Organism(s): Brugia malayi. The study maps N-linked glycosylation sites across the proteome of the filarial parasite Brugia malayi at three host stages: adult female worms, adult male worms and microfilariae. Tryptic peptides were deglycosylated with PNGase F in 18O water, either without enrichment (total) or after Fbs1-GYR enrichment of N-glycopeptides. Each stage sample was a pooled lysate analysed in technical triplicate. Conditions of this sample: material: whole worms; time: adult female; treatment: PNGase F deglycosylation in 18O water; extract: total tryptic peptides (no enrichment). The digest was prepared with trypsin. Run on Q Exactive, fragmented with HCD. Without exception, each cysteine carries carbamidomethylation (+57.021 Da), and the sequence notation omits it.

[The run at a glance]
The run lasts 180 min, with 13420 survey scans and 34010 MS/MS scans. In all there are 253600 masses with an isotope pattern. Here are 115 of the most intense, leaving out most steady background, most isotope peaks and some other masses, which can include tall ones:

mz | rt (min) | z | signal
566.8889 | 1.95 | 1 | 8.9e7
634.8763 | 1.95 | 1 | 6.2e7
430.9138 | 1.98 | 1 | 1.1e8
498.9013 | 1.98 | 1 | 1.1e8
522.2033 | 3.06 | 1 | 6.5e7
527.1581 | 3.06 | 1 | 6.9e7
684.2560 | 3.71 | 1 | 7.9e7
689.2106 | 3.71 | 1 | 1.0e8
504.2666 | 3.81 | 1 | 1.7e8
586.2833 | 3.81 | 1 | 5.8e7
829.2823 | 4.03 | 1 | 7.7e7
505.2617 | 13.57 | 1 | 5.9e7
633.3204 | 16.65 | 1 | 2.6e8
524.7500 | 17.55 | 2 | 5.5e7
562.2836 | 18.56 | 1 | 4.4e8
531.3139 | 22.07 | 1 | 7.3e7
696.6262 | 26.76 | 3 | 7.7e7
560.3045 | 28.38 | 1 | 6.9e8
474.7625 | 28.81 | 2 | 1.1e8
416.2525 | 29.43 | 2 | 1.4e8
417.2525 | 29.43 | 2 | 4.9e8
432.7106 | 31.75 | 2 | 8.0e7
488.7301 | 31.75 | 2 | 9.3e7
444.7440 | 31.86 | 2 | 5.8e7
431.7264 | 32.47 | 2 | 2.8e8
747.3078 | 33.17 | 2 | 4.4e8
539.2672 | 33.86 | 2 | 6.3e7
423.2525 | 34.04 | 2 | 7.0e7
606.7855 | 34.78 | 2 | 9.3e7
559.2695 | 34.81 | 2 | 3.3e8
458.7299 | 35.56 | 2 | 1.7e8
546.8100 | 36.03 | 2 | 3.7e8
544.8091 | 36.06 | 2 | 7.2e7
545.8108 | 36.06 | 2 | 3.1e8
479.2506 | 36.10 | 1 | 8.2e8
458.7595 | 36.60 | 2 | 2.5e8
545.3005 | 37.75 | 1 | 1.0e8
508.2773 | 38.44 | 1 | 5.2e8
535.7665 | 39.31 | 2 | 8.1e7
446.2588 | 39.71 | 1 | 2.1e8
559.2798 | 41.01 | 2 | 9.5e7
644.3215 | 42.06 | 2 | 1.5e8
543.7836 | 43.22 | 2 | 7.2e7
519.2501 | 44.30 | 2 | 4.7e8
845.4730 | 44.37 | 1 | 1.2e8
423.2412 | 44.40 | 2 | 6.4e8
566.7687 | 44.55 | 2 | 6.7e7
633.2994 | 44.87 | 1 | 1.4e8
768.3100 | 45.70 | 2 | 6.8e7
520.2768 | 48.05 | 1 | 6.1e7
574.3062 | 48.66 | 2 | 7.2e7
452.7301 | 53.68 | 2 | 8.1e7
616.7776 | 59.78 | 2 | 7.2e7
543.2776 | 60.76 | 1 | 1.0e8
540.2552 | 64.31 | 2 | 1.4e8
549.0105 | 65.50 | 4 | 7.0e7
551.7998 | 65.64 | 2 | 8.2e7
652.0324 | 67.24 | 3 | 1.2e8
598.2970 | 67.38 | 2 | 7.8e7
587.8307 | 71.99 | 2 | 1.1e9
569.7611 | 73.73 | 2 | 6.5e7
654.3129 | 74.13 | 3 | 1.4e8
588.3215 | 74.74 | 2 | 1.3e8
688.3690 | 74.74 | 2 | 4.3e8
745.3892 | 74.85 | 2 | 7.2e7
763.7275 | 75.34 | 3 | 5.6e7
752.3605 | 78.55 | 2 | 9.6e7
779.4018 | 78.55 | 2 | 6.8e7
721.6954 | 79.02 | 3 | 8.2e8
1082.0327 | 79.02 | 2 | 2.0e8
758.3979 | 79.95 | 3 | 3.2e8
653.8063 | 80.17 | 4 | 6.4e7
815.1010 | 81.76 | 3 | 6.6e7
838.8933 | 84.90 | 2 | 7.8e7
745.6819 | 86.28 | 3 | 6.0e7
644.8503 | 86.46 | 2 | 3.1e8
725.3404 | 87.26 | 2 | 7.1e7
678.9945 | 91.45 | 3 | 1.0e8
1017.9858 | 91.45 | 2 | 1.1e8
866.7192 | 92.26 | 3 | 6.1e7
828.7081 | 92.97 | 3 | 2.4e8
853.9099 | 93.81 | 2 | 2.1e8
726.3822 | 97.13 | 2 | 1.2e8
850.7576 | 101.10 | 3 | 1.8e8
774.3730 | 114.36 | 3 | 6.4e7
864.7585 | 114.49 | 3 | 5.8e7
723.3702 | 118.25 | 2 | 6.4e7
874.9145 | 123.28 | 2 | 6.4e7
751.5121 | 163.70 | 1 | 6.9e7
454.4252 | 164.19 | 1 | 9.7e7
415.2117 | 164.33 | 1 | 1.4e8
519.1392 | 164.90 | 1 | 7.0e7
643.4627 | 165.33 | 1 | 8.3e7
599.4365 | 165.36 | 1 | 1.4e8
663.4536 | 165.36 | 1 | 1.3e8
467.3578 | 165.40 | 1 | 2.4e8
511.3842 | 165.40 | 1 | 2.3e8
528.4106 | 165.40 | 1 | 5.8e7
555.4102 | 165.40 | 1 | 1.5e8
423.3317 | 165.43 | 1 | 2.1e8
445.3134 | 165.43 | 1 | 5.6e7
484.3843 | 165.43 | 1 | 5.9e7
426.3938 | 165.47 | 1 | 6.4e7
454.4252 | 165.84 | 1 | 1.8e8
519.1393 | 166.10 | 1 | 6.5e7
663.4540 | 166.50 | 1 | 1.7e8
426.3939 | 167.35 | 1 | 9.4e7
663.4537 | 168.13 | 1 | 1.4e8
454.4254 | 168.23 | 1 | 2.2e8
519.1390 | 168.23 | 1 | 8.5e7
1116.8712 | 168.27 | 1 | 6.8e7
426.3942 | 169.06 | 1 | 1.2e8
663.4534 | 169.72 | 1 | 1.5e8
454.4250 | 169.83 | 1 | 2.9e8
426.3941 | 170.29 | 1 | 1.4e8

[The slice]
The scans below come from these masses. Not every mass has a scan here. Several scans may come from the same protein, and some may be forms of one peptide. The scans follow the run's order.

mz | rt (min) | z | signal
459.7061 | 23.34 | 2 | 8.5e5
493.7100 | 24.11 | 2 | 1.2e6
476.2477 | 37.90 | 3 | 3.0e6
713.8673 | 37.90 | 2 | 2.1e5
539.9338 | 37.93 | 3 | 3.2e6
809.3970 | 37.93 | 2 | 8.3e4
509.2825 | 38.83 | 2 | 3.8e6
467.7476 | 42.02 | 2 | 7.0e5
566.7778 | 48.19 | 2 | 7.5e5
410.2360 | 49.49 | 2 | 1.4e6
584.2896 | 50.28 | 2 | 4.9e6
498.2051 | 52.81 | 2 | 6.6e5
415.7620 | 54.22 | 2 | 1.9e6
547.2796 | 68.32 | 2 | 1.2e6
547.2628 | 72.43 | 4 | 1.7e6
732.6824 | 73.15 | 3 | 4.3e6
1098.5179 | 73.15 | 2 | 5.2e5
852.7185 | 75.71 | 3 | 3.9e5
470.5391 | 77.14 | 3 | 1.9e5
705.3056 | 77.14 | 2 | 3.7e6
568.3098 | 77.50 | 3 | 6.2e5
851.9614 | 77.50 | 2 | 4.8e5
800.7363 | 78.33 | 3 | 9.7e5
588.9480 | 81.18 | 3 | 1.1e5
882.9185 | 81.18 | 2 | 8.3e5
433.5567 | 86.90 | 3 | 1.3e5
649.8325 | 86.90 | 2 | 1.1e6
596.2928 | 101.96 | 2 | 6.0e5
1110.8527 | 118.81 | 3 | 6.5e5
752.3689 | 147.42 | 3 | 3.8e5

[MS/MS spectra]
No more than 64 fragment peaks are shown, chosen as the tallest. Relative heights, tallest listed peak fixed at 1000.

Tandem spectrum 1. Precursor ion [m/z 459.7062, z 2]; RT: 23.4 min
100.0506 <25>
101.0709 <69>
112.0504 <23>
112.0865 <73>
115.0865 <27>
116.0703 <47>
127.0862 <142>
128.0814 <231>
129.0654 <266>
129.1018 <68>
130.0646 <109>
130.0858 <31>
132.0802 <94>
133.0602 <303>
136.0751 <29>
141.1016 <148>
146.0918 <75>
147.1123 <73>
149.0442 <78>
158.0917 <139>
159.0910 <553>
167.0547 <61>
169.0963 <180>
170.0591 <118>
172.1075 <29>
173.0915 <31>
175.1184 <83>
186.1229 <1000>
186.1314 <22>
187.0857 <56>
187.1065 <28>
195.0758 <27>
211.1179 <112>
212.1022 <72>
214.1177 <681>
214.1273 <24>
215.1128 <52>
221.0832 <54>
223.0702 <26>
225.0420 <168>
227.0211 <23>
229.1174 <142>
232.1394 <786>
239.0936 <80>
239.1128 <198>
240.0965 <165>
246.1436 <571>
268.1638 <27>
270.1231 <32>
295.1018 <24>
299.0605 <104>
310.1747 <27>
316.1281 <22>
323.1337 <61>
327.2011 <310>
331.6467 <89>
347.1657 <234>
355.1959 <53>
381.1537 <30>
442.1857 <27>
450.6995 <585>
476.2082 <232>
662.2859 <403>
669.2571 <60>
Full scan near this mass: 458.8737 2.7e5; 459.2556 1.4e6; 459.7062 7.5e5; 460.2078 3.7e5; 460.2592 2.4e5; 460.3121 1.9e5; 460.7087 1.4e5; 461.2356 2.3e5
Explained peaks: {"175.12": "y1 +R", "232.14": "y2 +G", "347.17": "y3 +D", "476.21": "y4 +E", "662.29": "y5 +W", "331.65": "y5^2", "158.09": "y1-17", "214.13": "y2-18", "215.11": "y2-17", "323.13": "y5-17^2", "239.11": "b2-18", "240.10": "b2-17", "669.26": "b5-18", "101.07": "a1", "450.70": "prec-18^2", "112.09": "immonium R-17", "159.09": "immonium W"}
Ranking:
1. QQWEDGR (0.99)

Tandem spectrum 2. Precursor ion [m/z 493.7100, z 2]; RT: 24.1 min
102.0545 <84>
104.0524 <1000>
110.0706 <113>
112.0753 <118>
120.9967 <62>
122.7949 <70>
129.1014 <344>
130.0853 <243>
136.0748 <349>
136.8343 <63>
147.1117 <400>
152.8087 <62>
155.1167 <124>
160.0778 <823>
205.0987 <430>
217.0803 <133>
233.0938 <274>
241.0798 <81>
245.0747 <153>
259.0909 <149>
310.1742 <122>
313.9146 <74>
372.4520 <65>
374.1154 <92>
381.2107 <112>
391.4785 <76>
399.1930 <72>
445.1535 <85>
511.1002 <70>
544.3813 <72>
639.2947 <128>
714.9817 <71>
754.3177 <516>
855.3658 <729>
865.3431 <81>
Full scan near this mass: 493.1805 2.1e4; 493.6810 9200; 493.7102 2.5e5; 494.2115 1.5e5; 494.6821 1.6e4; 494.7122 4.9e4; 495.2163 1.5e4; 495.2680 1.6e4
Explained peaks: {"147.11": "y1 +K", "310.17": "y2 +Y", "381.21": "y3 +A", "639.29": "y5 +EE", "754.32": "y6 +D", "855.37": "y7 +T", "233.09": "b2 +MT", "129.10": "y1-18", "130.09": "y1-17", "205.10": "a2", "217.08": "internal-TD", "241.08": "internal-EE-18", "245.07": "internal-DE", "259.09": "internal-EE", "374.12": "internal-DEE", "445.15": "internal-DEEA", "102.05": "immonium E", "104.05": "immonium M", "136.07": "immonium Y"}
Ranking:
1. MTDEEAYK (0.99)

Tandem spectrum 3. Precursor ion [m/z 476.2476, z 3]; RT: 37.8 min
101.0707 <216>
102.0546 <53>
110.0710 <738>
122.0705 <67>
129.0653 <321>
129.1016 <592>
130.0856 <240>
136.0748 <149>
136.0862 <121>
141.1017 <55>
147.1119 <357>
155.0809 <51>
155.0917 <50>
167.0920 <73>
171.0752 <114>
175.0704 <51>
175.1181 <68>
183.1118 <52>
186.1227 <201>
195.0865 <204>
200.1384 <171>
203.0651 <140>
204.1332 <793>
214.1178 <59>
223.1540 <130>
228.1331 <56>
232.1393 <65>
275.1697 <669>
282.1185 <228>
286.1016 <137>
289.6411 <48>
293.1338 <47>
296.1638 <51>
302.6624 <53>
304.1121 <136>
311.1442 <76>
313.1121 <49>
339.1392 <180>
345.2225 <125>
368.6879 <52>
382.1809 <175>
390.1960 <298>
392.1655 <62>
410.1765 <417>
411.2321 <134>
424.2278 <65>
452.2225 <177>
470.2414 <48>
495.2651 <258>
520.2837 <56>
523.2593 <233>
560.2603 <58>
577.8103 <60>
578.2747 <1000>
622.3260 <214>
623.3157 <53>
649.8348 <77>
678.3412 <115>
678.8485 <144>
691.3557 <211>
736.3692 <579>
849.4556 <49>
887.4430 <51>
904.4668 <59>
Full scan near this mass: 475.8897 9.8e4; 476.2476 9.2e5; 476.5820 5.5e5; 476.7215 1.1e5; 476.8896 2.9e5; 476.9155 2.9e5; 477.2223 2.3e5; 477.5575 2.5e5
Explained peaks: {"147.11": "y1 +K", "204.13": "y2 +G", "275.17": "y3 +A", "390.20": "y4 +D", "578.27": "y6 +TS", "289.64": "y6^2", "691.36": "y7 +I", "904.47": "y9 +VN", "577.81": "y11^2 +HI", "649.83": "y13^2 +SG", "678.34": "y14^2 +G", "129.07": "b2 +AG", "410.18": "b5 +SGH", "523.26": "b6 +I", "622.33": "b7 +V", "736.37": "b8 +N", "368.69": "b8^2", "849.46": "b9 +I", "129.10": "y1-18", "130.09": "y1-17", "186.12": "y2-18", "560.26": "y6-18", "887.44": "y9-17", "392.17": "b5-18", "302.66": "b7-18^2", "101.07": "a2", "382.18": "a5", "495.27": "a6", "470.24": "prec-18^3", "167.09": "internal-GH-28", "175.07": "internal-SD-28", "195.09": "internal-GH", "200.14": "internal-NI-28", "203.07": "internal-SD", "214.12": "internal-VN", "228.13": "internal-NI", "282.12": "internal-SGH", "286.10": "internal-TSD-18", "304.11": "internal-TSD", "339.14": "internal-GSGH", "110.07": "immonium H", "678.85": "y14^2 isotope"}
Ranking:
1. AGSGHIVNITSDAGK (0.99)

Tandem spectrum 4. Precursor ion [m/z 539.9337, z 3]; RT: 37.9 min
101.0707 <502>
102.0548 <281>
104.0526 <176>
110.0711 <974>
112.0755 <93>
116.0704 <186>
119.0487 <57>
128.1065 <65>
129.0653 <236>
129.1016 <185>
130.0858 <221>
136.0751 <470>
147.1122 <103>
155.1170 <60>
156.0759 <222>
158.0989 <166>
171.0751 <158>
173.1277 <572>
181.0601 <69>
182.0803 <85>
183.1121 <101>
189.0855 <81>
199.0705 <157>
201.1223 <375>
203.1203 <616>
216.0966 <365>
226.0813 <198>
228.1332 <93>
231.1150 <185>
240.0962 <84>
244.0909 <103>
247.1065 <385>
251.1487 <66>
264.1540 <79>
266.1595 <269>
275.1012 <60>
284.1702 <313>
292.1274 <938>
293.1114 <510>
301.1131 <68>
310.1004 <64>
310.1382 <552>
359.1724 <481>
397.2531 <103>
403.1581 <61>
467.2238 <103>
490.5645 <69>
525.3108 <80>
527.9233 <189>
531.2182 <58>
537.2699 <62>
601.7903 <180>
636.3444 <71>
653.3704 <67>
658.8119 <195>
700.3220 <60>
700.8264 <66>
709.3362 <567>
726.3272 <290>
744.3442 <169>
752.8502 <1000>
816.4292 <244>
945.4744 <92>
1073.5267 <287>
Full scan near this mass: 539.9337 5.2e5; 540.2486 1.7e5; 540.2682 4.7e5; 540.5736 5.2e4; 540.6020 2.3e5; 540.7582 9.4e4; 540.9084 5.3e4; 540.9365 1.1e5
Explained peaks: {"147.11": "y1 +K", "284.17": "y2 +H", "397.25": "y3 +L", "525.31": "y4 +Q", "653.37": "y5 +Q", "816.43": "y6 +Y", "945.47": "y7 +E", "1073.53": "y9 +GA", "537.27": "y9^2", "601.79": "y10^2 +E", "658.81": "y11^2 +N", "709.34": "y12^2 +T", "752.85": "y13^2 +S", "201.12": "b2 +IS", "129.10": "y1-18", "130.09": "y1-17", "266.16": "y2-18", "636.34": "y5-17", "700.83": "y12-17^2", "744.34": "y13-17^2", "183.11": "b2-18", "173.13": "a2", "129.07": "internal-GA", "171.08": "internal-ST-18", "189.09": "internal-ST", "216.10": "internal-TN", "226.08": "internal-NE-18", "244.09": "internal-NE", "251.15": "internal-LH", "275.10": "internal-EY-18", "292.13": "internal-YQ", "293.11": "internal-EY", "301.11": "internal-NEG", "101.07": "immonium Q", "102.05": "immonium E", "110.07": "immonium H", "136.08": "immonium Y"}
Ranking:
1. ISTNEGAEYQQLHK (0.99)

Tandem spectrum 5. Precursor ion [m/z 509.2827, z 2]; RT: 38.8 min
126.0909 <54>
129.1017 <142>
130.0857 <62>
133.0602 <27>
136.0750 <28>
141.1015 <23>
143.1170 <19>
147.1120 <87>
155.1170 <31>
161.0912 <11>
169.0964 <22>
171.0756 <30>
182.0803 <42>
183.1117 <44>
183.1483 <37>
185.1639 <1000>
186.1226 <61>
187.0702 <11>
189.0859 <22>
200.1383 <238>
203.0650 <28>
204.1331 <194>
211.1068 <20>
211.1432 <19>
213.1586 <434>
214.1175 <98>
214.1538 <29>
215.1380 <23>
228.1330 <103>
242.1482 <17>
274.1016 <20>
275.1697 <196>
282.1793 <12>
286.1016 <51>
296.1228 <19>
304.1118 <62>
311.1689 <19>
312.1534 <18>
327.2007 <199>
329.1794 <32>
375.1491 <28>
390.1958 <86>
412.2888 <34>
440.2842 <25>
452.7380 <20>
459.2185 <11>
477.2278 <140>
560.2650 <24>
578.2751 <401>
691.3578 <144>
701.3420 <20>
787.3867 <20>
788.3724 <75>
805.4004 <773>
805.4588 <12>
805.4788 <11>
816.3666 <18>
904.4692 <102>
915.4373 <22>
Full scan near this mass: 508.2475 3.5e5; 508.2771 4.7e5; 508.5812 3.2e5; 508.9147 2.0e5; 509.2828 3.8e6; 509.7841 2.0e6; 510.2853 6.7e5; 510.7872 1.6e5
Compared with scan 3, this peptide measures about 409.17 Da lighter. Shared peaks include scan 3's y1, y2, y3, y4, y6, y7 and y9. Moved by the same mass: that scan's b7 to 213.16 (b2 here), b8 to 327.20 (b3 here), b9 to 440.28 (b4 here).
Explained peaks: {"147.11": "y1 +K", "204.13": "y2 +G", "275.17": "y3 +A", "390.20": "y4 +D", "477.23": "y5 +S", "578.28": "y6 +T", "691.36": "y7 +I", "805.40": "y8 +N", "904.47": "y9 +V", "452.74": "y9^2", "213.16": "b2 +IV", "327.20": "b3 +N", "440.28": "b4 +I", "129.10": "y1-18", "130.09": "y1-17", "186.12": "y2-18", "459.22": "y5-18", "560.27": "y6-18", "787.39": "y8-18", "788.37": "y8-17", "185.16": "a2", "412.29": "a4", "161.09": "internal-TS-28", "171.08": "internal-TS-18", "187.07": "internal-DA", "189.09": "internal-TS", "200.14": "internal-NI-28", "203.07": "internal-SD", "214.12": "internal-VN", "215.14": "internal-IT", "228.13": "internal-NI", "274.10": "internal-SDA", "286.10": "internal-TSD-18", "304.11": "internal-TSD", "311.17": "internal-NIT-18", "329.18": "internal-NIT", "375.15": "internal-TSDA"}
Ranking:
1. IVNITSDAGK (0.99)

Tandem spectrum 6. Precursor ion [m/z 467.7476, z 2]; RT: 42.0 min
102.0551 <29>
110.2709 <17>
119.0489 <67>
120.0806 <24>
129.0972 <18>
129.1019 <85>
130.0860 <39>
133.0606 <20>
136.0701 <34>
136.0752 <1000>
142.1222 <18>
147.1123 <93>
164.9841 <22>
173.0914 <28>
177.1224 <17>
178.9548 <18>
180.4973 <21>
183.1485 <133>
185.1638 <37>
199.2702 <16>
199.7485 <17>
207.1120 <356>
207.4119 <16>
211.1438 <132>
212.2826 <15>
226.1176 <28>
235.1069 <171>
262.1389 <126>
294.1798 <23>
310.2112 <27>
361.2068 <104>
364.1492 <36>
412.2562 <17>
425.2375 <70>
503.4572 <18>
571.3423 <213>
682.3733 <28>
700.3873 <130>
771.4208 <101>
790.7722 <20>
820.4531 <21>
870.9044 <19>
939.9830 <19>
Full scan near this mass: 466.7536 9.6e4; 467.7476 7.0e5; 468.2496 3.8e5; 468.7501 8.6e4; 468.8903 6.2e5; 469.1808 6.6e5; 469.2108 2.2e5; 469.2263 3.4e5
Explained peaks: {"147.11": "y1 +K", "262.14": "y2 +D", "361.21": "y3 +V", "571.34": "y5 +PL", "700.39": "y6 +E", "771.42": "y7 +A", "235.11": "b2 +YA", "364.15": "b3 +E", "129.10": "y1-18", "130.09": "y1-17", "682.37": "y6-18", "207.11": "a2", "183.15": "internal-PL-28", "211.14": "internal-PL", "310.21": "internal-PLV", "425.24": "internal-PLVD", "102.06": "immonium E", "136.08": "immonium Y"}
Ranking:
1. YAEPLVDK (0.99)

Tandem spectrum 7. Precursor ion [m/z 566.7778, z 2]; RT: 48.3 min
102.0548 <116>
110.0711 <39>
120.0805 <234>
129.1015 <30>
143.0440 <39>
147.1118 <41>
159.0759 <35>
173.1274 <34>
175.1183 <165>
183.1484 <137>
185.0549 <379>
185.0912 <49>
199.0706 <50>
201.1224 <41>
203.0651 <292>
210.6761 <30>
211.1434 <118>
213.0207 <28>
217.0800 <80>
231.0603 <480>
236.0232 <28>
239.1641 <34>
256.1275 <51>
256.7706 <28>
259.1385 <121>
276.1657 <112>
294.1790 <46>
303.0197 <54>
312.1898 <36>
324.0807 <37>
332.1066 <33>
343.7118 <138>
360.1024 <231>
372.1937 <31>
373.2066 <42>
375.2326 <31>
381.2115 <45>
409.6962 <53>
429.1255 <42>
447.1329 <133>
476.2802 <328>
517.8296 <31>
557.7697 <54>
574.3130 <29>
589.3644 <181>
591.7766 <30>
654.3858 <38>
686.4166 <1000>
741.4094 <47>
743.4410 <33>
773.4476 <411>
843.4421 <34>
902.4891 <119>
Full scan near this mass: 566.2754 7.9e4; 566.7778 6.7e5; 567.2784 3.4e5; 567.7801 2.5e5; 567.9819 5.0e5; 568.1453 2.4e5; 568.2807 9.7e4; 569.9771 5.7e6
Explained peaks: {"175.12": "y1 +R", "276.17": "y2 +T", "375.23": "y3 +V", "476.28": "y4 +T", "589.36": "y5 +L", "686.42": "y6 +P", "343.71": "y6^2", "773.45": "y7 +S", "902.49": "y8 +E", "231.06": "b2 +DD", "360.10": "b3 +E", "447.13": "b4 +S", "259.14": "y2-17", "429.13": "b4-18", "203.07": "a2", "332.11": "a3", "557.77": "prec-18^2", "173.13": "internal-TV-28", "183.15": "internal-PL-28", "185.09": "internal-SP", "199.07": "internal-ES-18", "201.12": "internal-TV", "211.14": "internal-PL", "217.08": "internal-ES", "294.18": "internal-PLT-18", "312.19": "internal-PLT", "102.05": "immonium E"}
Ranking:
1. DDESPLTVTR (0.99)

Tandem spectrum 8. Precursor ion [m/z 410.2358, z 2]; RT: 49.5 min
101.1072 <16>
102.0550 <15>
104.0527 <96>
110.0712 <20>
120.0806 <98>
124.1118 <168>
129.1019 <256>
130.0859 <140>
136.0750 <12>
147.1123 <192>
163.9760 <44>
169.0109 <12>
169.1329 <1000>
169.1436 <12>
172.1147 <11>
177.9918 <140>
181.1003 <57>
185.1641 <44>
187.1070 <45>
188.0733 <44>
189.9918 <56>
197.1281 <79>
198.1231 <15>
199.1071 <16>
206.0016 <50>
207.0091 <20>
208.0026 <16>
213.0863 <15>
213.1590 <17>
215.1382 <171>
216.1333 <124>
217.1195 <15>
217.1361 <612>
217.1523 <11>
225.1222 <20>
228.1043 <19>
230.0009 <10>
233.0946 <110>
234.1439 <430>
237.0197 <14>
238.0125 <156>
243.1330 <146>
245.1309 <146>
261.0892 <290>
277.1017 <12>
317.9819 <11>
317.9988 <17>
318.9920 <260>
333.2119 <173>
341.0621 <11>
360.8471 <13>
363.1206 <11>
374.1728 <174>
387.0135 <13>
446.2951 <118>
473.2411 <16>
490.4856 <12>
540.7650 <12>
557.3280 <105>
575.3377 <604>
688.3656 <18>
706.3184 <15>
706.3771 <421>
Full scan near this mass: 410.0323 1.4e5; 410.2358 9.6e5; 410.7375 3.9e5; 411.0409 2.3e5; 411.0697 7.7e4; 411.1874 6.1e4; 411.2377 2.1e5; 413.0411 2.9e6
Explained peaks: {"147.11": "y1 +K", "234.14": "y2 +S", "333.21": "y3 +V", "446.30": "y4 +L", "575.34": "y5 +E", "706.38": "y6 +M", "245.13": "b2 +LM", "374.17": "b3 +E", "129.10": "y1-18", "130.09": "y1-17", "216.13": "y2-18", "217.12": "y2-17", "215.14": "y4-17^2", "557.33": "y5-18", "688.37": "y6-18", "217.14": "a2", "185.16": "internal-LV-28", "187.11": "internal-VS", "213.16": "internal-LV", "225.12": "internal-EL-18", "233.09": "internal-ME-28", "243.13": "internal-EL", "261.09": "internal-ME", "473.24": "internal-MELV", "101.11": "immonium K", "102.06": "immonium E", "104.05": "immonium M"}
Ranking:
1. LMELVSK (0.99)

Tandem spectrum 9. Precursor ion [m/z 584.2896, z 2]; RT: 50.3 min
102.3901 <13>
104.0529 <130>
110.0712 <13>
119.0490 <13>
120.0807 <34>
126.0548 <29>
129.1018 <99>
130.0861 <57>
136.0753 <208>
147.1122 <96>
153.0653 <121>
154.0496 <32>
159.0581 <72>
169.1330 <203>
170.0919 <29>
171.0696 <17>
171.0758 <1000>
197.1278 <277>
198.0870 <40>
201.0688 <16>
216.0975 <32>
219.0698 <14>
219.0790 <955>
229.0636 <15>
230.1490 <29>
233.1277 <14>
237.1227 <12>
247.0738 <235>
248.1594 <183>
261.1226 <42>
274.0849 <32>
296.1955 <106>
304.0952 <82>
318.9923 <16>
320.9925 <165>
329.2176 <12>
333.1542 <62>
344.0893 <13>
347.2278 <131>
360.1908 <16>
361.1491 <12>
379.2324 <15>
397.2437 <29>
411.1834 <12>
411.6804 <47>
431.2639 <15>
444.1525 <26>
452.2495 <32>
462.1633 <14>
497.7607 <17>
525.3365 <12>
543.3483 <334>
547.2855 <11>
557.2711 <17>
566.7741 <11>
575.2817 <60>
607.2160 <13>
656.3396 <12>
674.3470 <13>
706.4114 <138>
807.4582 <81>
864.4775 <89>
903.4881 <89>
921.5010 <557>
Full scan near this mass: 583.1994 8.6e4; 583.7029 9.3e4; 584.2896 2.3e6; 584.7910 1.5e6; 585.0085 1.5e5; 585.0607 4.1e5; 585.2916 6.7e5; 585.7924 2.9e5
Explained peaks: {"147.11": "y1 +K", "248.16": "y2 +T", "347.23": "y3 +V", "543.35": "y5 +PV", "706.41": "y6 +Y", "807.46": "y7 +T", "864.48": "y8 +G", "921.50": "y9 +G", "247.07": "b2 +DM", "304.10": "b3 +G", "462.16": "b5 +GT", "129.10": "y1-18", "130.09": "y1-17", "230.15": "y2-18", "329.22": "y3-18", "525.34": "y5-18", "903.49": "y9-18", "452.25": "y9-18^2", "229.06": "b2-18", "444.15": "b5-18", "607.22": "b6-18", "219.08": "a2", "575.28": "prec-18^2", "169.13": "internal-PV-28", "197.13": "internal-PV", "198.09": "internal-GGT-18", "216.10": "internal-GGT", "233.13": "internal-YP-28", "261.12": "internal-YP", "296.20": "internal-PVV", "360.19": "internal-YPV", "397.24": "internal-PVVT", "104.05": "immonium M", "136.08": "immonium Y"}
Ranking:
1. DMGGTYPVVTK (0.99)

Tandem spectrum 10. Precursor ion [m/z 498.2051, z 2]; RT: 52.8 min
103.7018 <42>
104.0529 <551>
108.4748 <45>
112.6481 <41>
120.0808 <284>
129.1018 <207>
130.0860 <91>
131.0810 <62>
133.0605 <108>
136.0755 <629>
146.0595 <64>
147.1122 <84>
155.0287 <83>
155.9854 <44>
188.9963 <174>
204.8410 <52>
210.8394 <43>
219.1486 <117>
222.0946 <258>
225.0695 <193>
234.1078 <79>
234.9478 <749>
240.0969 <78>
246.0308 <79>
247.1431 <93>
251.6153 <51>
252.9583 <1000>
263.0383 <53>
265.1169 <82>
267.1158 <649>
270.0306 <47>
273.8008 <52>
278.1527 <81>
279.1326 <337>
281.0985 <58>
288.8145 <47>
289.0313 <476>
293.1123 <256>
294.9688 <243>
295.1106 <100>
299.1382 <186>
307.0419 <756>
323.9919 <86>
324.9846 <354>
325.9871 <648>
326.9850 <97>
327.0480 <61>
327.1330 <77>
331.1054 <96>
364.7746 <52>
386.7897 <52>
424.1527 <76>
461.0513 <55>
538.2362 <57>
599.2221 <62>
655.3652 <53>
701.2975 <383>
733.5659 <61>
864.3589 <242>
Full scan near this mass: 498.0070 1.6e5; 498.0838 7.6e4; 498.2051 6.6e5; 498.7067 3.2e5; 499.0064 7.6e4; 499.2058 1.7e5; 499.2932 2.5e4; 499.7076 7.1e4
Explained peaks: {"147.11": "y1 +K", "278.15": "y2 +M", "538.24": "y4 +EM", "701.30": "y5 +Y", "864.36": "y6 +Y", "295.11": "b2 +MY", "129.10": "y1-18", "130.09": "y1-17", "267.12": "a2", "424.15": "internal-YEM", "104.05": "immonium M", "136.08": "immonium Y"}
Ranking:
1. MYYEMMK (0.80)
2. something else (0.20)

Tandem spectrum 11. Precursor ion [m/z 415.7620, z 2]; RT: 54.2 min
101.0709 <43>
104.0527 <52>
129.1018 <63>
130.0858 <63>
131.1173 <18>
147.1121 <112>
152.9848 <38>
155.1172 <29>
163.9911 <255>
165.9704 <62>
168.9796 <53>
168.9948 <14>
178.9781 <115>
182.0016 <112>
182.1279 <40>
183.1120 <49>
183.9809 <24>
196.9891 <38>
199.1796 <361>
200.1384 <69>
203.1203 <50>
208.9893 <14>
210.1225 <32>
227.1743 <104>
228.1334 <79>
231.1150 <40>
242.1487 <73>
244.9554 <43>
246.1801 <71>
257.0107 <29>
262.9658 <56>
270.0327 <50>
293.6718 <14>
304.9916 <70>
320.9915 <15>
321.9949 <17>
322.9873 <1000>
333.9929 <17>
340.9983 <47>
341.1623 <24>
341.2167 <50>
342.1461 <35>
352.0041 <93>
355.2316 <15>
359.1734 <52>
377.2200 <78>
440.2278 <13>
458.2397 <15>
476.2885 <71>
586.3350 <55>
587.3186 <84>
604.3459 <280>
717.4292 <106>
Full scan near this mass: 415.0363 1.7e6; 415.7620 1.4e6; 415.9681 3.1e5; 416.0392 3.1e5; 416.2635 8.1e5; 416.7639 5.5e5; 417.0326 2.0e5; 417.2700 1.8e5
Explained peaks: {"147.11": "y1 +K", "246.18": "y2 +V", "377.22": "y3 +M", "476.29": "y4 +V", "604.35": "y5 +Q", "717.43": "y6 +L", "227.17": "b2 +LL", "355.23": "b3 +Q", "129.10": "y1-18", "130.09": "y1-17", "587.32": "y5-17", "199.18": "a2", "341.22": "internal-LQV", "359.17": "internal-QVM", "458.24": "internal-QVMV", "101.07": "immonium Q", "104.05": "immonium M"}
Ranking:
1. LLQVMVK (0.99)

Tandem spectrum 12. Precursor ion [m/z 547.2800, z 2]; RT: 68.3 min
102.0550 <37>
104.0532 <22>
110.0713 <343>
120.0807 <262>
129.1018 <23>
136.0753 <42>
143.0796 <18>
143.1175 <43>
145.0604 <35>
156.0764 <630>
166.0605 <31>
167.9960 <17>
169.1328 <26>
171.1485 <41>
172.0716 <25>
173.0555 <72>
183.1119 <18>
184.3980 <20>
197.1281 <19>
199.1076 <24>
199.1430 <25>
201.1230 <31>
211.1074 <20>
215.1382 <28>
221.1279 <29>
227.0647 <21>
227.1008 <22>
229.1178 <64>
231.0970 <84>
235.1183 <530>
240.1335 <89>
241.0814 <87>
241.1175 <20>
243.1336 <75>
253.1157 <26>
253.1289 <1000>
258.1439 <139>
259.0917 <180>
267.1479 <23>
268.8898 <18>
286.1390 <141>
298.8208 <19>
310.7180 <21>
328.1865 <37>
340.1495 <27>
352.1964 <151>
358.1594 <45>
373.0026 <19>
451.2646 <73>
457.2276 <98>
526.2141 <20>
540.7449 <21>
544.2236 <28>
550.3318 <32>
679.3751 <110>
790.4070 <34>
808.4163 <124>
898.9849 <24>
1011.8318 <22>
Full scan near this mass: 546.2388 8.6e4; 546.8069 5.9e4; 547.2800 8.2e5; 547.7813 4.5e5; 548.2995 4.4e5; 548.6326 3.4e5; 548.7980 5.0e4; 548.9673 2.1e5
Explained peaks: {"156.08": "y1 +H", "253.13": "y2 +P", "352.20": "y3 +V", "451.26": "y4 +V", "550.33": "y5 +V", "679.38": "y6 +E", "808.42": "y7 +E", "173.06": "b2 +DG", "286.14": "b3 +I", "544.22": "b5 +EE", "235.12": "y2-18", "790.41": "y7-18", "526.21": "b5-18", "145.06": "a2", "258.14": "a3", "169.13": "internal-VP-28", "171.15": "internal-VV-28", "197.13": "internal-VP", "199.14": "internal-VV", "201.12": "internal-EV-28", "211.11": "internal-EV-18", "215.14": "internal-IE-28", "229.12": "internal-EV", "231.10": "internal-EE-28", "241.08": "internal-EE-18", "243.13": "internal-IE", "259.09": "internal-EE", "328.19": "internal-EVV", "340.15": "internal-EEV-18", "358.16": "internal-EEV", "457.23": "internal-EEVV", "102.06": "immonium E", "110.07": "immonium H"}
Ranking:
1. DGIEEVVVPH (0.99)

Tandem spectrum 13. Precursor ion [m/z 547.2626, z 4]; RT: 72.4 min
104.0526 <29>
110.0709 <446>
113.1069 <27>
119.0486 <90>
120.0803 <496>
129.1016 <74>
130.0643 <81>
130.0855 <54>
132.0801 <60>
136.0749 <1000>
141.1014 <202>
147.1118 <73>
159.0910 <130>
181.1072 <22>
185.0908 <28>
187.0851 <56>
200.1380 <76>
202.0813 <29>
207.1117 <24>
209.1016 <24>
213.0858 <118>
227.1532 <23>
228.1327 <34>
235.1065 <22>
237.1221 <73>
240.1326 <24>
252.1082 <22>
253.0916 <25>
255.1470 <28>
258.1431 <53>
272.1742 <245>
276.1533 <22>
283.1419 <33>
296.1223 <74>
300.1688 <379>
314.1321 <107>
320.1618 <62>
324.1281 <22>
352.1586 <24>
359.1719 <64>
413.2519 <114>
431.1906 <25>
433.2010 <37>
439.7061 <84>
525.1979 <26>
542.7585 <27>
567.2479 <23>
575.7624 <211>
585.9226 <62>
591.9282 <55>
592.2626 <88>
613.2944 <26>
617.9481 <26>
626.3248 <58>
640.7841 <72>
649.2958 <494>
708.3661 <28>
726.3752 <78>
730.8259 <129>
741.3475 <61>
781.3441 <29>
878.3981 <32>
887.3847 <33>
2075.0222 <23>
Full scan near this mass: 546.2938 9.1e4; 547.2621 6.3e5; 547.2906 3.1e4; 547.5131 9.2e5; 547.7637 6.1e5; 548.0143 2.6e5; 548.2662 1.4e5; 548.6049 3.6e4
Explained peaks: {"147.11": "y1 +K", "276.15": "y2 +E", "207.11": "y3^2 +H", "626.32": "y5 +VN", "741.35": "y6 +D", "878.40": "y7 +H", "439.71": "y7^2", "575.76": "y10^2 +SNA", "649.30": "y11^2 +F", "433.20": "y11^3", "730.83": "y12^2 +Y", "781.34": "y13^2 +T", "887.38": "y15^2 +PD", "591.93": "y15^3", "300.17": "b2 +IW", "413.25": "b3 +I", "726.38": "b6 +PDT", "129.10": "y1-18", "130.09": "y1-17", "258.14": "y2-18", "431.19": "y7-17^2", "567.25": "y10-17^2", "640.78": "y11-17^2", "708.37": "b6-18", "272.17": "a2", "542.76": "prec-18^4", "181.11": "internal-AH-28", "185.09": "internal-PD-28", "202.08": "internal-SN", "209.10": "internal-AH", "213.09": "internal-PD", "235.11": "internal-FS", "252.11": "internal-NH", "253.09": "internal-HD", "296.12": "internal-PDT-18", "314.13": "internal-PDT", "324.13": "internal-AHD", "352.16": "internal-HDV", "110.07": "immonium H", "120.08": "immonium F", "136.07": "immonium Y", "159.09": "immonium W", "592.26": "y15^3 isotope"}
Ranking:
1. IWIPDTYFSNAHDVNHEK (0.99)

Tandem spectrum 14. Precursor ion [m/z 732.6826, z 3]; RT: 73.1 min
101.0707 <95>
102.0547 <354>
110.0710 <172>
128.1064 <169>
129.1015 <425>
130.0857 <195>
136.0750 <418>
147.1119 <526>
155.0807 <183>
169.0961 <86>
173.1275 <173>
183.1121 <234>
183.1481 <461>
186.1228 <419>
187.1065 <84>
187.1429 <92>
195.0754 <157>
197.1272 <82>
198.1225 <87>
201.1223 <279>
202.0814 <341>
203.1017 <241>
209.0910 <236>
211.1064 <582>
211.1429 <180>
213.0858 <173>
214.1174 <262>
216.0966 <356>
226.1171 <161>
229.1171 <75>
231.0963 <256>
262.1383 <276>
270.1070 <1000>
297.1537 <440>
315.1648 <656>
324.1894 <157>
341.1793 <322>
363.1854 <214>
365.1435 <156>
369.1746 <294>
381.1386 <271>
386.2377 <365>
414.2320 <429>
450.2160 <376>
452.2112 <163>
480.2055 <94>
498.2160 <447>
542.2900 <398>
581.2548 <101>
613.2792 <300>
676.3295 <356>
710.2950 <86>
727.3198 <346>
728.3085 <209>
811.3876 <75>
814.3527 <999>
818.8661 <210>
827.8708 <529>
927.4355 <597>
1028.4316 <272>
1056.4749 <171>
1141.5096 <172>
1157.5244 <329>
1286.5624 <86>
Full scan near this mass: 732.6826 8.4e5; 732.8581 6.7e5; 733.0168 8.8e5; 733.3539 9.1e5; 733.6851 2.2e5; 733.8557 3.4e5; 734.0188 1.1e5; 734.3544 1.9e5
Explained peaks: {"147.11": "y1 +K", "262.14": "y2 +D", "363.19": "y3 +T", "450.22": "y4 +S", "613.28": "y5 +Y", "727.32": "y6 +N", "814.35": "y7 +S", "927.44": "y8 +I", "1056.47": "y9 +E", "1157.52": "y10 +T", "1286.56": "y11 +E", "827.87": "y15^2", "201.12": "b2 +VT", "315.16": "b3 +N", "414.23": "b4 +V", "542.29": "b5 +Q", "811.39": "b8 +PGD", "129.10": "y1-18", "130.09": "y1-17", "710.30": "y6-17", "818.87": "y15-18^2", "183.11": "b2-18", "297.15": "b3-18", "173.13": "a2", "386.24": "a4", "155.08": "internal-PG", "186.12": "internal-NV-28", "198.12": "internal-QP-28", "202.08": "internal-SN", "203.10": "internal-ET-28", "211.11": "internal-VE-18", "213.09": "internal-ET-18", "214.12": "internal-NV", "216.10": "internal-TN", "226.12": "internal-QP", "229.12": "internal-VE", "231.10": "internal-ET", "270.11": "internal-PGD", "365.14": "internal-SNY", "369.17": "internal-PGDV", "498.22": "internal-PGDVE", "101.07": "immonium Q", "102.05": "immonium E", "136.08": "immonium Y"}
Ranking:
1. VTNVQPGDVETEISNYSTDK (0.99)

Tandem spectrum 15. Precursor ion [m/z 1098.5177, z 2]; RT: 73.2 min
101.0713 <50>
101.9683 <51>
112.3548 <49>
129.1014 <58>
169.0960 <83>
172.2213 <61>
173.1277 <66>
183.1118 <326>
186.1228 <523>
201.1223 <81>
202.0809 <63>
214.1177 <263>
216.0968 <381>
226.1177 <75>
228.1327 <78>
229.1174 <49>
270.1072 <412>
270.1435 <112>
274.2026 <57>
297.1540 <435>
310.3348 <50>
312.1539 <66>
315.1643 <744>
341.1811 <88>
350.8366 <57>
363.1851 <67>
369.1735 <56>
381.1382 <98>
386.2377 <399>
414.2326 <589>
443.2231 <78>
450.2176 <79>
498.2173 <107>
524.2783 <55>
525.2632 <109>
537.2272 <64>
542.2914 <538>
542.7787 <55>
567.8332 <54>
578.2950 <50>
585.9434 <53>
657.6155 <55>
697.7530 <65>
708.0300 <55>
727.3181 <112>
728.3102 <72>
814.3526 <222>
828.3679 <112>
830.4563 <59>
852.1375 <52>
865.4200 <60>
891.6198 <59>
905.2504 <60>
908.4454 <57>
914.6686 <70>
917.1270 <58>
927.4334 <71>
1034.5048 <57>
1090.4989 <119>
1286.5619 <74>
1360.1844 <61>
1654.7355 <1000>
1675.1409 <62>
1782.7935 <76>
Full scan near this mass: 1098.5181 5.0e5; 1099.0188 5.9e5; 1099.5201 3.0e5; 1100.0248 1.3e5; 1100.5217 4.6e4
The same neutral mass as scan 14, in a different charge state and at about the same time. Recurring here: that scan's b4, b5, y3, y4, y6, y7, y8 and y11.
Explained peaks: {"363.19": "y3 +TDK", "450.22": "y4 +S", "727.32": "y6 +NY", "814.35": "y7 +S", "927.43": "y8 +I", "1286.56": "y11 +ETE", "1654.74": "y15", "1782.79": "y16 +Q", "201.12": "b2 +VT", "315.16": "b3 +N", "414.23": "b4 +V", "542.29": "b5 +Q", "129.10": "y1-18", "183.11": "b2-18", "297.15": "b3-18", "524.28": "b5-18", "525.26": "b5-17", "173.13": "a2", "386.24": "a4", "186.12": "internal-NV-28", "202.08": "internal-SN", "214.12": "internal-NV", "216.10": "internal-TN", "226.12": "internal-QP", "228.13": "internal-VQ", "229.12": "internal-VE", "270.11": "internal-PGD", "369.17": "internal-PGDV", "443.22": "internal-TNVQ", "498.22": "internal-PGDVE", "101.07": "immonium Q"}
Ranking:
1. VTNVQPGDVETEISNYSTDK (0.99)

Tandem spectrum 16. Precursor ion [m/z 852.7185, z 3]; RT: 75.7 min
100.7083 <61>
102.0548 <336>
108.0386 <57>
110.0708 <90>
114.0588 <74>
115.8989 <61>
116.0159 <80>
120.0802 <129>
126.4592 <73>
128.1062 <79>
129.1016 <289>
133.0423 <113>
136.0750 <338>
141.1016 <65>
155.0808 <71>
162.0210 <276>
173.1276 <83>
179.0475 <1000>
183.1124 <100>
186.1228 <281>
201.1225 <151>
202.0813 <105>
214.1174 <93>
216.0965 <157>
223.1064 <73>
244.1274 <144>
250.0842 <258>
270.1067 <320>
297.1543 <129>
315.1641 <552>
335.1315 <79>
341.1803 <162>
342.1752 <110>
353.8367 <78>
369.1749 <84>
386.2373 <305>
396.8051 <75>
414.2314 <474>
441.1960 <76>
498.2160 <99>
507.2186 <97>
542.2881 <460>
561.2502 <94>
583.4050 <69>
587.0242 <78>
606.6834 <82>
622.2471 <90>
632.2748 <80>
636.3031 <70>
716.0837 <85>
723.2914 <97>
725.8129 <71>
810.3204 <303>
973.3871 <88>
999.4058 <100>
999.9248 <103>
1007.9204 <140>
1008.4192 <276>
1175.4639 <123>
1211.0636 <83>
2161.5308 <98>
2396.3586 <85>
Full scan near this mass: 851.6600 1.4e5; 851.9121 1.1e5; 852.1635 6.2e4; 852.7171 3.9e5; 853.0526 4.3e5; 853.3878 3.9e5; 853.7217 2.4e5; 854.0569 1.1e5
Compared with scan 14, this peptide measures about 360.11 Da heavier. The peaks in common include scan 14's b2, b3, b4 and b5. Moved by the same mass: that scan's y1 to 507.22 (y4 here), y2 to 622.25 (y5 here), y3 to 723.29 (y6 here), y4 to 810.32 (y7 here), y5 to 973.39 (y8 here).
Explained peaks: {"179.05": "y1 +C", "250.08": "y2 +A", "507.22": "y4 +KE", "622.25": "y5 +D", "723.29": "y6 +T", "810.32": "y7 +S", "973.39": "y8 +Y", "1007.92": "y18^2", "201.12": "b2 +VT", "315.16": "b3 +N", "414.23": "b4 +V", "542.29": "b5 +Q", "999.41": "y18-17^2", "183.11": "b2-18", "297.15": "b3-18", "173.13": "a2", "386.24": "a4", "155.08": "internal-PG", "186.12": "internal-NV-28", "202.08": "internal-SN", "214.12": "internal-NV", "216.10": "internal-TN", "244.13": "internal-DK", "270.11": "internal-PGD", "342.18": "internal-NVQ", "369.17": "internal-PGDV", "498.22": "internal-PGDVE", "102.05": "immonium E", "133.04": "immonium C(cam)", "136.08": "immonium Y", "1008.42": "y18^2 isotope"}
Ranking:
1. VTNVQPGDVETEISNYSTDKEAC (0.99)

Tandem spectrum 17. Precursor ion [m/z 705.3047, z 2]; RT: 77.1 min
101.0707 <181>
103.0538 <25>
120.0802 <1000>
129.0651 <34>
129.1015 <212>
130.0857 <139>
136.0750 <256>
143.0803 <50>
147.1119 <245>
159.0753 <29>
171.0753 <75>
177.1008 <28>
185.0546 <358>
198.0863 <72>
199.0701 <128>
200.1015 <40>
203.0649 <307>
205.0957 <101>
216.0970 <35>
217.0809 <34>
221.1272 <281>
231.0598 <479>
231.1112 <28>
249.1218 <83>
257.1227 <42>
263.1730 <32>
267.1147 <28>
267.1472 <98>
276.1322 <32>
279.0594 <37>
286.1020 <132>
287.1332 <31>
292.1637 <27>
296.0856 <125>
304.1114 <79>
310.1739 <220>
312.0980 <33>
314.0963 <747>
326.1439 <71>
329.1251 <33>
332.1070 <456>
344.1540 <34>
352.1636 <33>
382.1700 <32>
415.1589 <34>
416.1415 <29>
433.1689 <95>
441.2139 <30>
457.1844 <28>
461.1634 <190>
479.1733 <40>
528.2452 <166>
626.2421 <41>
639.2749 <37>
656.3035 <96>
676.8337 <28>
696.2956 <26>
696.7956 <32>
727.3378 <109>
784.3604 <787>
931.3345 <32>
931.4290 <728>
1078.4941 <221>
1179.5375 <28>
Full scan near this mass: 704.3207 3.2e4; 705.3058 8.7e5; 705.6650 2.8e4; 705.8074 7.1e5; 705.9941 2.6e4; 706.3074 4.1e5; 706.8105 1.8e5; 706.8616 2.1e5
Explained peaks: {"147.11": "y1 +K", "310.17": "y2 +Y", "441.21": "y3 +M", "528.25": "y4 +S", "656.30": "y5 +Q", "727.34": "y6 +A", "784.36": "y7 +G", "931.43": "y8 +F", "1078.49": "y9 +F", "1179.54": "y10 +T", "231.06": "b2 +DD", "332.11": "b3 +T", "479.17": "b4 +F", "626.24": "b5 +F", "129.10": "y1-18", "130.09": "y1-17", "292.16": "y2-18", "639.27": "y5-17", "314.10": "b3-18", "461.16": "b4-18", "203.06": "a2", "304.11": "a3", "696.30": "prec-18^2", "129.07": "internal-GA", "177.10": "internal-FG-28", "198.09": "internal-QS-18", "199.07": "internal-DT-18", "200.10": "internal-AQ", "205.10": "internal-FG", "216.10": "internal-QS", "217.08": "internal-DT", "221.13": "internal-TF-28", "231.11": "internal-TF-18", "249.12": "internal-TF", "257.12": "internal-GAQ", "276.13": "internal-FGA", "287.13": "internal-AQS", "344.15": "internal-GAQS", "352.16": "internal-FFG", "101.07": "immonium Q", "120.08": "immonium F", "136.08": "immonium Y", "696.80": "prec-18^2 isotope"}
Ranking:
1. DDTFFGAQSMYK (0.99)

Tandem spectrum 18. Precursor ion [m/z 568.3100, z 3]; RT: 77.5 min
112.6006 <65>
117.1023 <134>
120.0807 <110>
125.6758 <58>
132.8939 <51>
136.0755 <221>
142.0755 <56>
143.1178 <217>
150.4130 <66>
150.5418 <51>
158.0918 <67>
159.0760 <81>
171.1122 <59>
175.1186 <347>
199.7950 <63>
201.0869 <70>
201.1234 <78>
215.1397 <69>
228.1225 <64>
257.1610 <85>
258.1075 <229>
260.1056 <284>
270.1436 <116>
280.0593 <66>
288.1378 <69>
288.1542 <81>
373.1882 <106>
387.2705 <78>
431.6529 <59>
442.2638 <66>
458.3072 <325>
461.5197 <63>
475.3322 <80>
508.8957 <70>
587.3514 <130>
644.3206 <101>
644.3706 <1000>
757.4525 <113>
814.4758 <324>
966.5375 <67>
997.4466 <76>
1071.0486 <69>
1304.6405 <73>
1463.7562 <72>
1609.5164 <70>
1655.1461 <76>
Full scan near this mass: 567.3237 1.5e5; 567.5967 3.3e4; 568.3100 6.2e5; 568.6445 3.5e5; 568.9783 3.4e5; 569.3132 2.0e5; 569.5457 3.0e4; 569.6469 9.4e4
Explained peaks: {"175.12": "y1 +R", "387.27": "y3 +IV", "458.31": "y4 +A", "587.35": "y5 +E", "644.37": "y6 +G", "757.45": "y7 +I", "814.48": "y8 +G", "260.11": "b2 +VC", "373.19": "b3 +I", "158.09": "y1-17", "257.16": "y2-17", "143.12": "internal-GI-28", "159.08": "internal-TG", "171.11": "internal-GI", "201.09": "internal-EA", "201.12": "internal-VT", "258.11": "internal-GEA"}
Ranking:
1. VCIVTGASTGIGEAIVR (0.99)

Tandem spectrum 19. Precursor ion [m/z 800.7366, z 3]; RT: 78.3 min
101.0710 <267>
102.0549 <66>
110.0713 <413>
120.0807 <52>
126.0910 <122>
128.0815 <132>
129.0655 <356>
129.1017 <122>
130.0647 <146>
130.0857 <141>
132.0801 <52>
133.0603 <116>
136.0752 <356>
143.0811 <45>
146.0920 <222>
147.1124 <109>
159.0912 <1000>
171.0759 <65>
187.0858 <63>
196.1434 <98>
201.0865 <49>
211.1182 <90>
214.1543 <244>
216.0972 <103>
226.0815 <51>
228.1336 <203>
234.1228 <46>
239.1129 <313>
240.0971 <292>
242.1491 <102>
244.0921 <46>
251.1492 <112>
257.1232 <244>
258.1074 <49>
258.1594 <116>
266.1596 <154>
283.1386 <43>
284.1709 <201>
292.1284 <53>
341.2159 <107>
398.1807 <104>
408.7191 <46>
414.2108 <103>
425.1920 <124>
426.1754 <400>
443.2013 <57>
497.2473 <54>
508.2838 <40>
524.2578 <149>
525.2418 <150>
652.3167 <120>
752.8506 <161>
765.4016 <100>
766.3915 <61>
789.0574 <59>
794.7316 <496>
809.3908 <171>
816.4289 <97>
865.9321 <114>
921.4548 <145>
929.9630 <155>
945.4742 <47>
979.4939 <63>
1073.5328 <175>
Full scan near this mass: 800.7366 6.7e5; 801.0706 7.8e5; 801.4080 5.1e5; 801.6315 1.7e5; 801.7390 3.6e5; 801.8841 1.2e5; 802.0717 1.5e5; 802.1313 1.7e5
Against scan 4, the neutral mass is about 782.41 Da heavier. Shared peaks include that scan's y1, y2, y6, y7, y9 and y13^2.
Explained peaks: {"147.11": "y1 +K", "284.17": "y2 +H", "816.43": "y6", "408.72": "y6^2", "945.47": "y7 +E", "1073.53": "y9 +GA", "752.85": "y13^2", "809.39": "y14^2 +I", "865.93": "y15^2 +L", "929.96": "y16^2 +Q", "979.49": "y17^2 +V", "257.12": "b2 +QQ", "443.20": "b3 +W", "129.10": "y1-18", "130.09": "y1-17", "266.16": "y2-18", "508.28": "y4-17", "921.45": "y16-17^2", "239.11": "b2-18", "240.10": "b2-17", "425.19": "b3-18", "426.18": "b3-17", "524.26": "b4-18", "525.24": "b4-17", "652.32": "b5-18", "765.40": "b6-18", "766.39": "b6-17", "101.07": "a1", "794.73": "prec-18^3", "129.07": "internal-GA", "201.09": "internal-AE", "214.15": "internal-QL-28", "216.10": "internal-TN", "226.08": "internal-NE-18", "228.13": "internal-VQ", "242.15": "internal-QL", "244.09": "internal-NE", "251.15": "internal-LH", "258.11": "internal-EGA", "292.13": "internal-YQ", "341.22": "internal-VQL", "414.21": "internal-QWV", "102.05": "immonium E", "110.07": "immonium H", "136.08": "immonium Y", "159.09": "immonium W"}
Ranking:
1. QQWVQLISTNEGAEYQQLHK (0.99)

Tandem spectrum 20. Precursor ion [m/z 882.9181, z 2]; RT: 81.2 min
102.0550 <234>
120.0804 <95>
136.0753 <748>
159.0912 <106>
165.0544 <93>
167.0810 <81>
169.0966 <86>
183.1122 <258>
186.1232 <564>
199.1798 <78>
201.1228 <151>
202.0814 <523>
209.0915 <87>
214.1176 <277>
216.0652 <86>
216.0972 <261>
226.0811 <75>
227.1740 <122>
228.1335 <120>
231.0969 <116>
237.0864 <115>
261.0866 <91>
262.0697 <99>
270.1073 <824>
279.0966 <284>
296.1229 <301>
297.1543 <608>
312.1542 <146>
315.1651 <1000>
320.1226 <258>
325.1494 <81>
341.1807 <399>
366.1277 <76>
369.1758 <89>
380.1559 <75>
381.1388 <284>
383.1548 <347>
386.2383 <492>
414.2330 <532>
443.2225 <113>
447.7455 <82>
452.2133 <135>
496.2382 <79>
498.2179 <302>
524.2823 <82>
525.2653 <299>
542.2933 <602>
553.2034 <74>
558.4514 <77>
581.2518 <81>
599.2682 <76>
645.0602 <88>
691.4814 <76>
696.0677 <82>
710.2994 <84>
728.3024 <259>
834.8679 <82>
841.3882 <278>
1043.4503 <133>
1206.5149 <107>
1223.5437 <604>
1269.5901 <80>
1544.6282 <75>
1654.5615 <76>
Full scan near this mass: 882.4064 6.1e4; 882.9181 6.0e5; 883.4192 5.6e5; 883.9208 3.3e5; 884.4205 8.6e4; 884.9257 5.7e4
Relative to scan 15, the neutral mass is about 431.20 Da lighter. Recurring here: that scan's b2, b3, b4 and b5. Shifted by that mass: scan 15's y6 to 296.12 (y2 here), y7 to 383.15 (y3 here), y8 to 496.24 (y4 here), y15 to 1223.54 (y11 here).
Explained peaks: {"296.12": "y2 +NY", "383.15": "y3 +S", "496.24": "y4 +I", "1223.54": "y11", "201.12": "b2 +VT", "315.17": "b3 +N", "414.23": "b4 +V", "542.29": "b5 +Q", "1269.59": "b12", "279.10": "y2-17", "366.13": "y3-17", "1206.51": "y11-17", "183.11": "b2-18", "297.15": "b3-18", "524.28": "b5-18", "525.27": "b5-17", "386.24": "a4", "186.12": "internal-NV-28", "202.08": "internal-SN", "214.12": "internal-NV", "216.10": "internal-TN", "228.13": "internal-VQ", "231.10": "internal-ET", "270.11": "internal-PGD", "369.18": "internal-PGDV", "443.22": "internal-TNVQ", "498.22": "internal-PGDVE", "599.27": "internal-PGDVET", "102.06": "immonium E", "136.08": "immonium Y"}
Ranking:
1. VTNVQPGDVETEISNY (0.90)

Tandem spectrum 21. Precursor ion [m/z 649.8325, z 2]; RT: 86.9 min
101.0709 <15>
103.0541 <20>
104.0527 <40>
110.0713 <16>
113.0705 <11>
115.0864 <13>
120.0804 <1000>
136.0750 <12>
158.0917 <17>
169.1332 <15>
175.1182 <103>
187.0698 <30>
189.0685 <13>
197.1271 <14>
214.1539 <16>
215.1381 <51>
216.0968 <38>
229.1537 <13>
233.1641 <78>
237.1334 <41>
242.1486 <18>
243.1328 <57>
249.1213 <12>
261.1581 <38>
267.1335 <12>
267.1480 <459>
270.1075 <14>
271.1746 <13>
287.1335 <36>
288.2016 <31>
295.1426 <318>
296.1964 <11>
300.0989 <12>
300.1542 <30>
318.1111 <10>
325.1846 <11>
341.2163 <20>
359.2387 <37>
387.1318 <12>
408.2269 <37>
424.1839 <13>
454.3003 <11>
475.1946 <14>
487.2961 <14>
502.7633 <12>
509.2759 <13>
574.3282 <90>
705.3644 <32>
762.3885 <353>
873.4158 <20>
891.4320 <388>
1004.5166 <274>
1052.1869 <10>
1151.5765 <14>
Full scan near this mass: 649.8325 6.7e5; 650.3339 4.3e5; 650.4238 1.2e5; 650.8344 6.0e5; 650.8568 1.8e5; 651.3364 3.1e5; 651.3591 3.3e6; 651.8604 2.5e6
Explained peaks: {"175.12": "y1 +R", "288.20": "y2 +L", "359.24": "y3 +A", "487.30": "y4 +Q", "574.33": "y5 +S", "705.36": "y6 +M", "762.39": "y7 +G", "891.43": "y8 +E", "1004.52": "y9 +I", "502.76": "y9^2", "1151.58": "y10 +F", "295.14": "b2 +FF", "408.23": "b3 +I", "158.09": "y1-17", "271.17": "y2-17", "873.42": "y8-18", "267.15": "a2", "187.07": "internal-EG", "189.07": "internal-GM", "215.14": "internal-IE-28", "216.10": "internal-SQ", "233.16": "internal-FI-28", "243.13": "internal-IE", "261.16": "internal-FI", "287.13": "internal-SQA", "300.10": "internal-EGM-18", "300.15": "internal-IEG", "318.11": "internal-EGM", "101.07": "immonium Q", "104.05": "immonium M", "120.08": "immonium F"}
Ranking:
1. FFIEGMSQALR (0.99)

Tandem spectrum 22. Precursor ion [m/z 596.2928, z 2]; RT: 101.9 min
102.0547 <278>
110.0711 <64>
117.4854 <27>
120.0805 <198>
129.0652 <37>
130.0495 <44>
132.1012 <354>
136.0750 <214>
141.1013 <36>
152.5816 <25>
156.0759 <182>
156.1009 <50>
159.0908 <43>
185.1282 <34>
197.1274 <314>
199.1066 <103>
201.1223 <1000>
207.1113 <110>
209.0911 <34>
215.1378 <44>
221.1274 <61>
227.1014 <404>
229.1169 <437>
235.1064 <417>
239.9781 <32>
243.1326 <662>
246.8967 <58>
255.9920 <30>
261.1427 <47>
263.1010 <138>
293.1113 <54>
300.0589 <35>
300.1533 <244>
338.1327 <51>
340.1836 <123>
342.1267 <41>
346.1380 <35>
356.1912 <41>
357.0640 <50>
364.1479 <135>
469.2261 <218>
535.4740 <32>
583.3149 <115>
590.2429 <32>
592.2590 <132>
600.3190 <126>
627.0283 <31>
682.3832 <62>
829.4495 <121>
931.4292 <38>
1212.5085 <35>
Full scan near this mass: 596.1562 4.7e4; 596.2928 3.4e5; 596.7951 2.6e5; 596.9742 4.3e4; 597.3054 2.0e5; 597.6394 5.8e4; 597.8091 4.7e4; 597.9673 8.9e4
Explained peaks: {"132.10": "y1 +I", "261.14": "y2 +E", "600.32": "y5 +PEI", "229.12": "b2 +DI", "300.15": "b3 +A", "592.26": "b5 +YE", "931.43": "b8 +PEI", "243.13": "y2-18", "201.12": "a2", "185.13": "internal-IA", "199.11": "internal-EP-28", "207.11": "internal-AY-28", "209.09": "internal-EP-18", "227.10": "internal-EP", "235.11": "internal-AY", "293.11": "internal-YE", "340.18": "internal-PEI", "346.14": "internal-AYE-18", "364.15": "internal-AYE", "469.23": "internal-EPEI", "102.05": "immonium E", "136.08": "immonium Y"}
Ranking:
1. DIAYEPEIEI (0.98)

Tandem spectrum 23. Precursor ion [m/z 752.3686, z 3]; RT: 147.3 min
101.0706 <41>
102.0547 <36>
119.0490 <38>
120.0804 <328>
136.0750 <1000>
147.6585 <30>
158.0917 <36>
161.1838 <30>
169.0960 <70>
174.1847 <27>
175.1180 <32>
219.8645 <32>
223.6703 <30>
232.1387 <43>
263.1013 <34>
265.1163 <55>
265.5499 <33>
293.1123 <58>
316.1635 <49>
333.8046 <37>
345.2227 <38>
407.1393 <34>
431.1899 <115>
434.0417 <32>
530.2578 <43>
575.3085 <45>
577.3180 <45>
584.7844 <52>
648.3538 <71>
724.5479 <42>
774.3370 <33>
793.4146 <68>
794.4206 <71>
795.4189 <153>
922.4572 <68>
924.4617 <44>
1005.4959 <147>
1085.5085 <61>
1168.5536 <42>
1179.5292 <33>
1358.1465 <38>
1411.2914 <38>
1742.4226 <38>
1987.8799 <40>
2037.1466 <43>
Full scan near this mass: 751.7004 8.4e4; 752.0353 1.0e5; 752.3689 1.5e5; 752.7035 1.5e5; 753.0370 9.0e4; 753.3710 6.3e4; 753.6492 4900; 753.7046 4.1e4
Explained peaks: {"175.12": "y1 +R", "232.14": "y2 +G", "345.22": "y3 +L", "575.31": "y5 +TE", "793.41": "y7 +FA", "922.46": "y8 +E", "1085.51": "y9 +Y", "316.16": "b3 +FPA", "1005.50": "b9", "1168.55": "b10 +Y", "158.09": "y1-17", "169.10": "internal-PA", "263.10": "internal-FD", "265.12": "internal-YE-28", "293.11": "internal-YE", "431.19": "internal-PAFD", "530.26": "internal-PAFDV", "101.07": "immonium Q", "102.05": "immonium E", "120.08": "immonium F", "136.08": "immonium Y", "794.42": "y7 isotope", "795.42": "y7 2nd isotope"}
Ranking:
1. FPAFDVSQLYYEFATELGR as its M+2 isotope (0.99)

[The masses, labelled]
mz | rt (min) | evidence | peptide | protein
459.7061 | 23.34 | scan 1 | QQWEDGR | Bma-lgc-34
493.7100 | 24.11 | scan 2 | MTDEEAYK | bma-pbs-5
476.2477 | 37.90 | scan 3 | AGSGHIVNITSDAGK | Fatty acid synthase (A0A4E9F532)
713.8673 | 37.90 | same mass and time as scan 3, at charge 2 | AGSGHIVNITSDAGK | Fatty acid synthase (A0A4E9F532)
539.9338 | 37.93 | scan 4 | ISTNEGAEYQQLHK | Fatty acid synthase (A0A4E9F532)
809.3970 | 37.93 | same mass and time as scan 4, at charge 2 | ISTNEGAEYQQLHK | Fatty acid synthase (A0A4E9F532)
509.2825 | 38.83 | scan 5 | IVNITSDAGK | Fatty acid synthase (A0A4E9F532)
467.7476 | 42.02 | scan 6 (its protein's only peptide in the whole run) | YAEPLVDK | bma-teg-4 (rests on one peptide)
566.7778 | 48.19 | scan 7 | DDESPLTVTR | Bma-lgc-34
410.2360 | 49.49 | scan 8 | LMELVSK | Fatty acid synthase (A0A4E9F532)
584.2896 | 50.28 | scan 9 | DMGGTYPVVTK | Fatty acid synthase (A0A4E9F532)
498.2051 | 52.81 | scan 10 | MYYEMMK (uncertain) | Fatty acid synthase (A0A4E9F532), if the peptide is right
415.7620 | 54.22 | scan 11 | LLQVMVK | Fatty acid synthase (A0A4E9F532)
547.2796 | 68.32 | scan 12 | DGIEEVVVPH | Bma-lgc-34
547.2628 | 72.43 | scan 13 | IWIPDTYFSNAHDVNHEK | Bma-lgc-34
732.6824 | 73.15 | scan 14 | VTNVQPGDVETEISNYSTDK | Fatty acid synthase (A0A4E9F532)
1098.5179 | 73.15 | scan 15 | VTNVQPGDVETEISNYSTDK | Fatty acid synthase (A0A4E9F532)
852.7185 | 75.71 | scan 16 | VTNVQPGDVETEISNYSTDKEAC | Fatty acid synthase (A0A4E9F532)
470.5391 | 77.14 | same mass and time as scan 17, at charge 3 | DDTFFGAQSMYK | Fatty acid synthase (A0A4E9F532)
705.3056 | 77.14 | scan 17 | DDTFFGAQSMYK | Fatty acid synthase (A0A4E9F532)
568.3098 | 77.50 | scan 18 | VCIVTGASTGIGEAIVR | Fatty acid synthase (A0A4E9F532)
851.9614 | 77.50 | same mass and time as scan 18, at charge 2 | VCIVTGASTGIGEAIVR | Fatty acid synthase (A0A4E9F532)
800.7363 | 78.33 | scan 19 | QQWVQLISTNEGAEYQQLHK | Fatty acid synthase (A0A4E9F532)
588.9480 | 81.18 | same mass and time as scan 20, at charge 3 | VTNVQPGDVETEISNY | Fatty acid synthase (A0A4E9F532)
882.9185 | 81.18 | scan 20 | VTNVQPGDVETEISNY | Fatty acid synthase (A0A4E9F532)
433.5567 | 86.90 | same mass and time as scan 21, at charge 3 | FFIEGMSQALR | Fatty acid synthase (A0A4E9F532)
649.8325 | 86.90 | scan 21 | FFIEGMSQALR | Fatty acid synthase (A0A4E9F532)
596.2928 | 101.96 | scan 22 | DIAYEPEIEI | bma-pbs-5
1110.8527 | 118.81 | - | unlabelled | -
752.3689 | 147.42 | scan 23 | FPAFDVSQLYYEFATELGR as its M+2 isotope | bma-pbs-5

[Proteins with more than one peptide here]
- Scans 1, 7, 12 and 13: 4 peptides of BMA-LGC-34, isoform a (Bma-lgc-34, A0A1P6C6I1). These scans cover residues 95-101, 110-119, 123-140 and 352-361 of its 406 residues.
- Scans 2, 22 and 23: 3 peptides of proteasome endopeptidase complex (bma-pbs-5, A0A0H5S712). These scans cover residues 209-216 and 249-277 of its 277 residues.
- Scans 3, 4, 5, 8, 9, 11, 14, 15, 16, 17, 18, 19, 20 and 21: 13 peptides of Fatty acid synthase (Bm2014, A0A4E9F532). These scans cover residues 928-966, 976-986, 994-1010, 1030-1036, 1122-1136, 1150-1160 and 1170-1192 of its 1238 residues. Scan 10 may belong here too.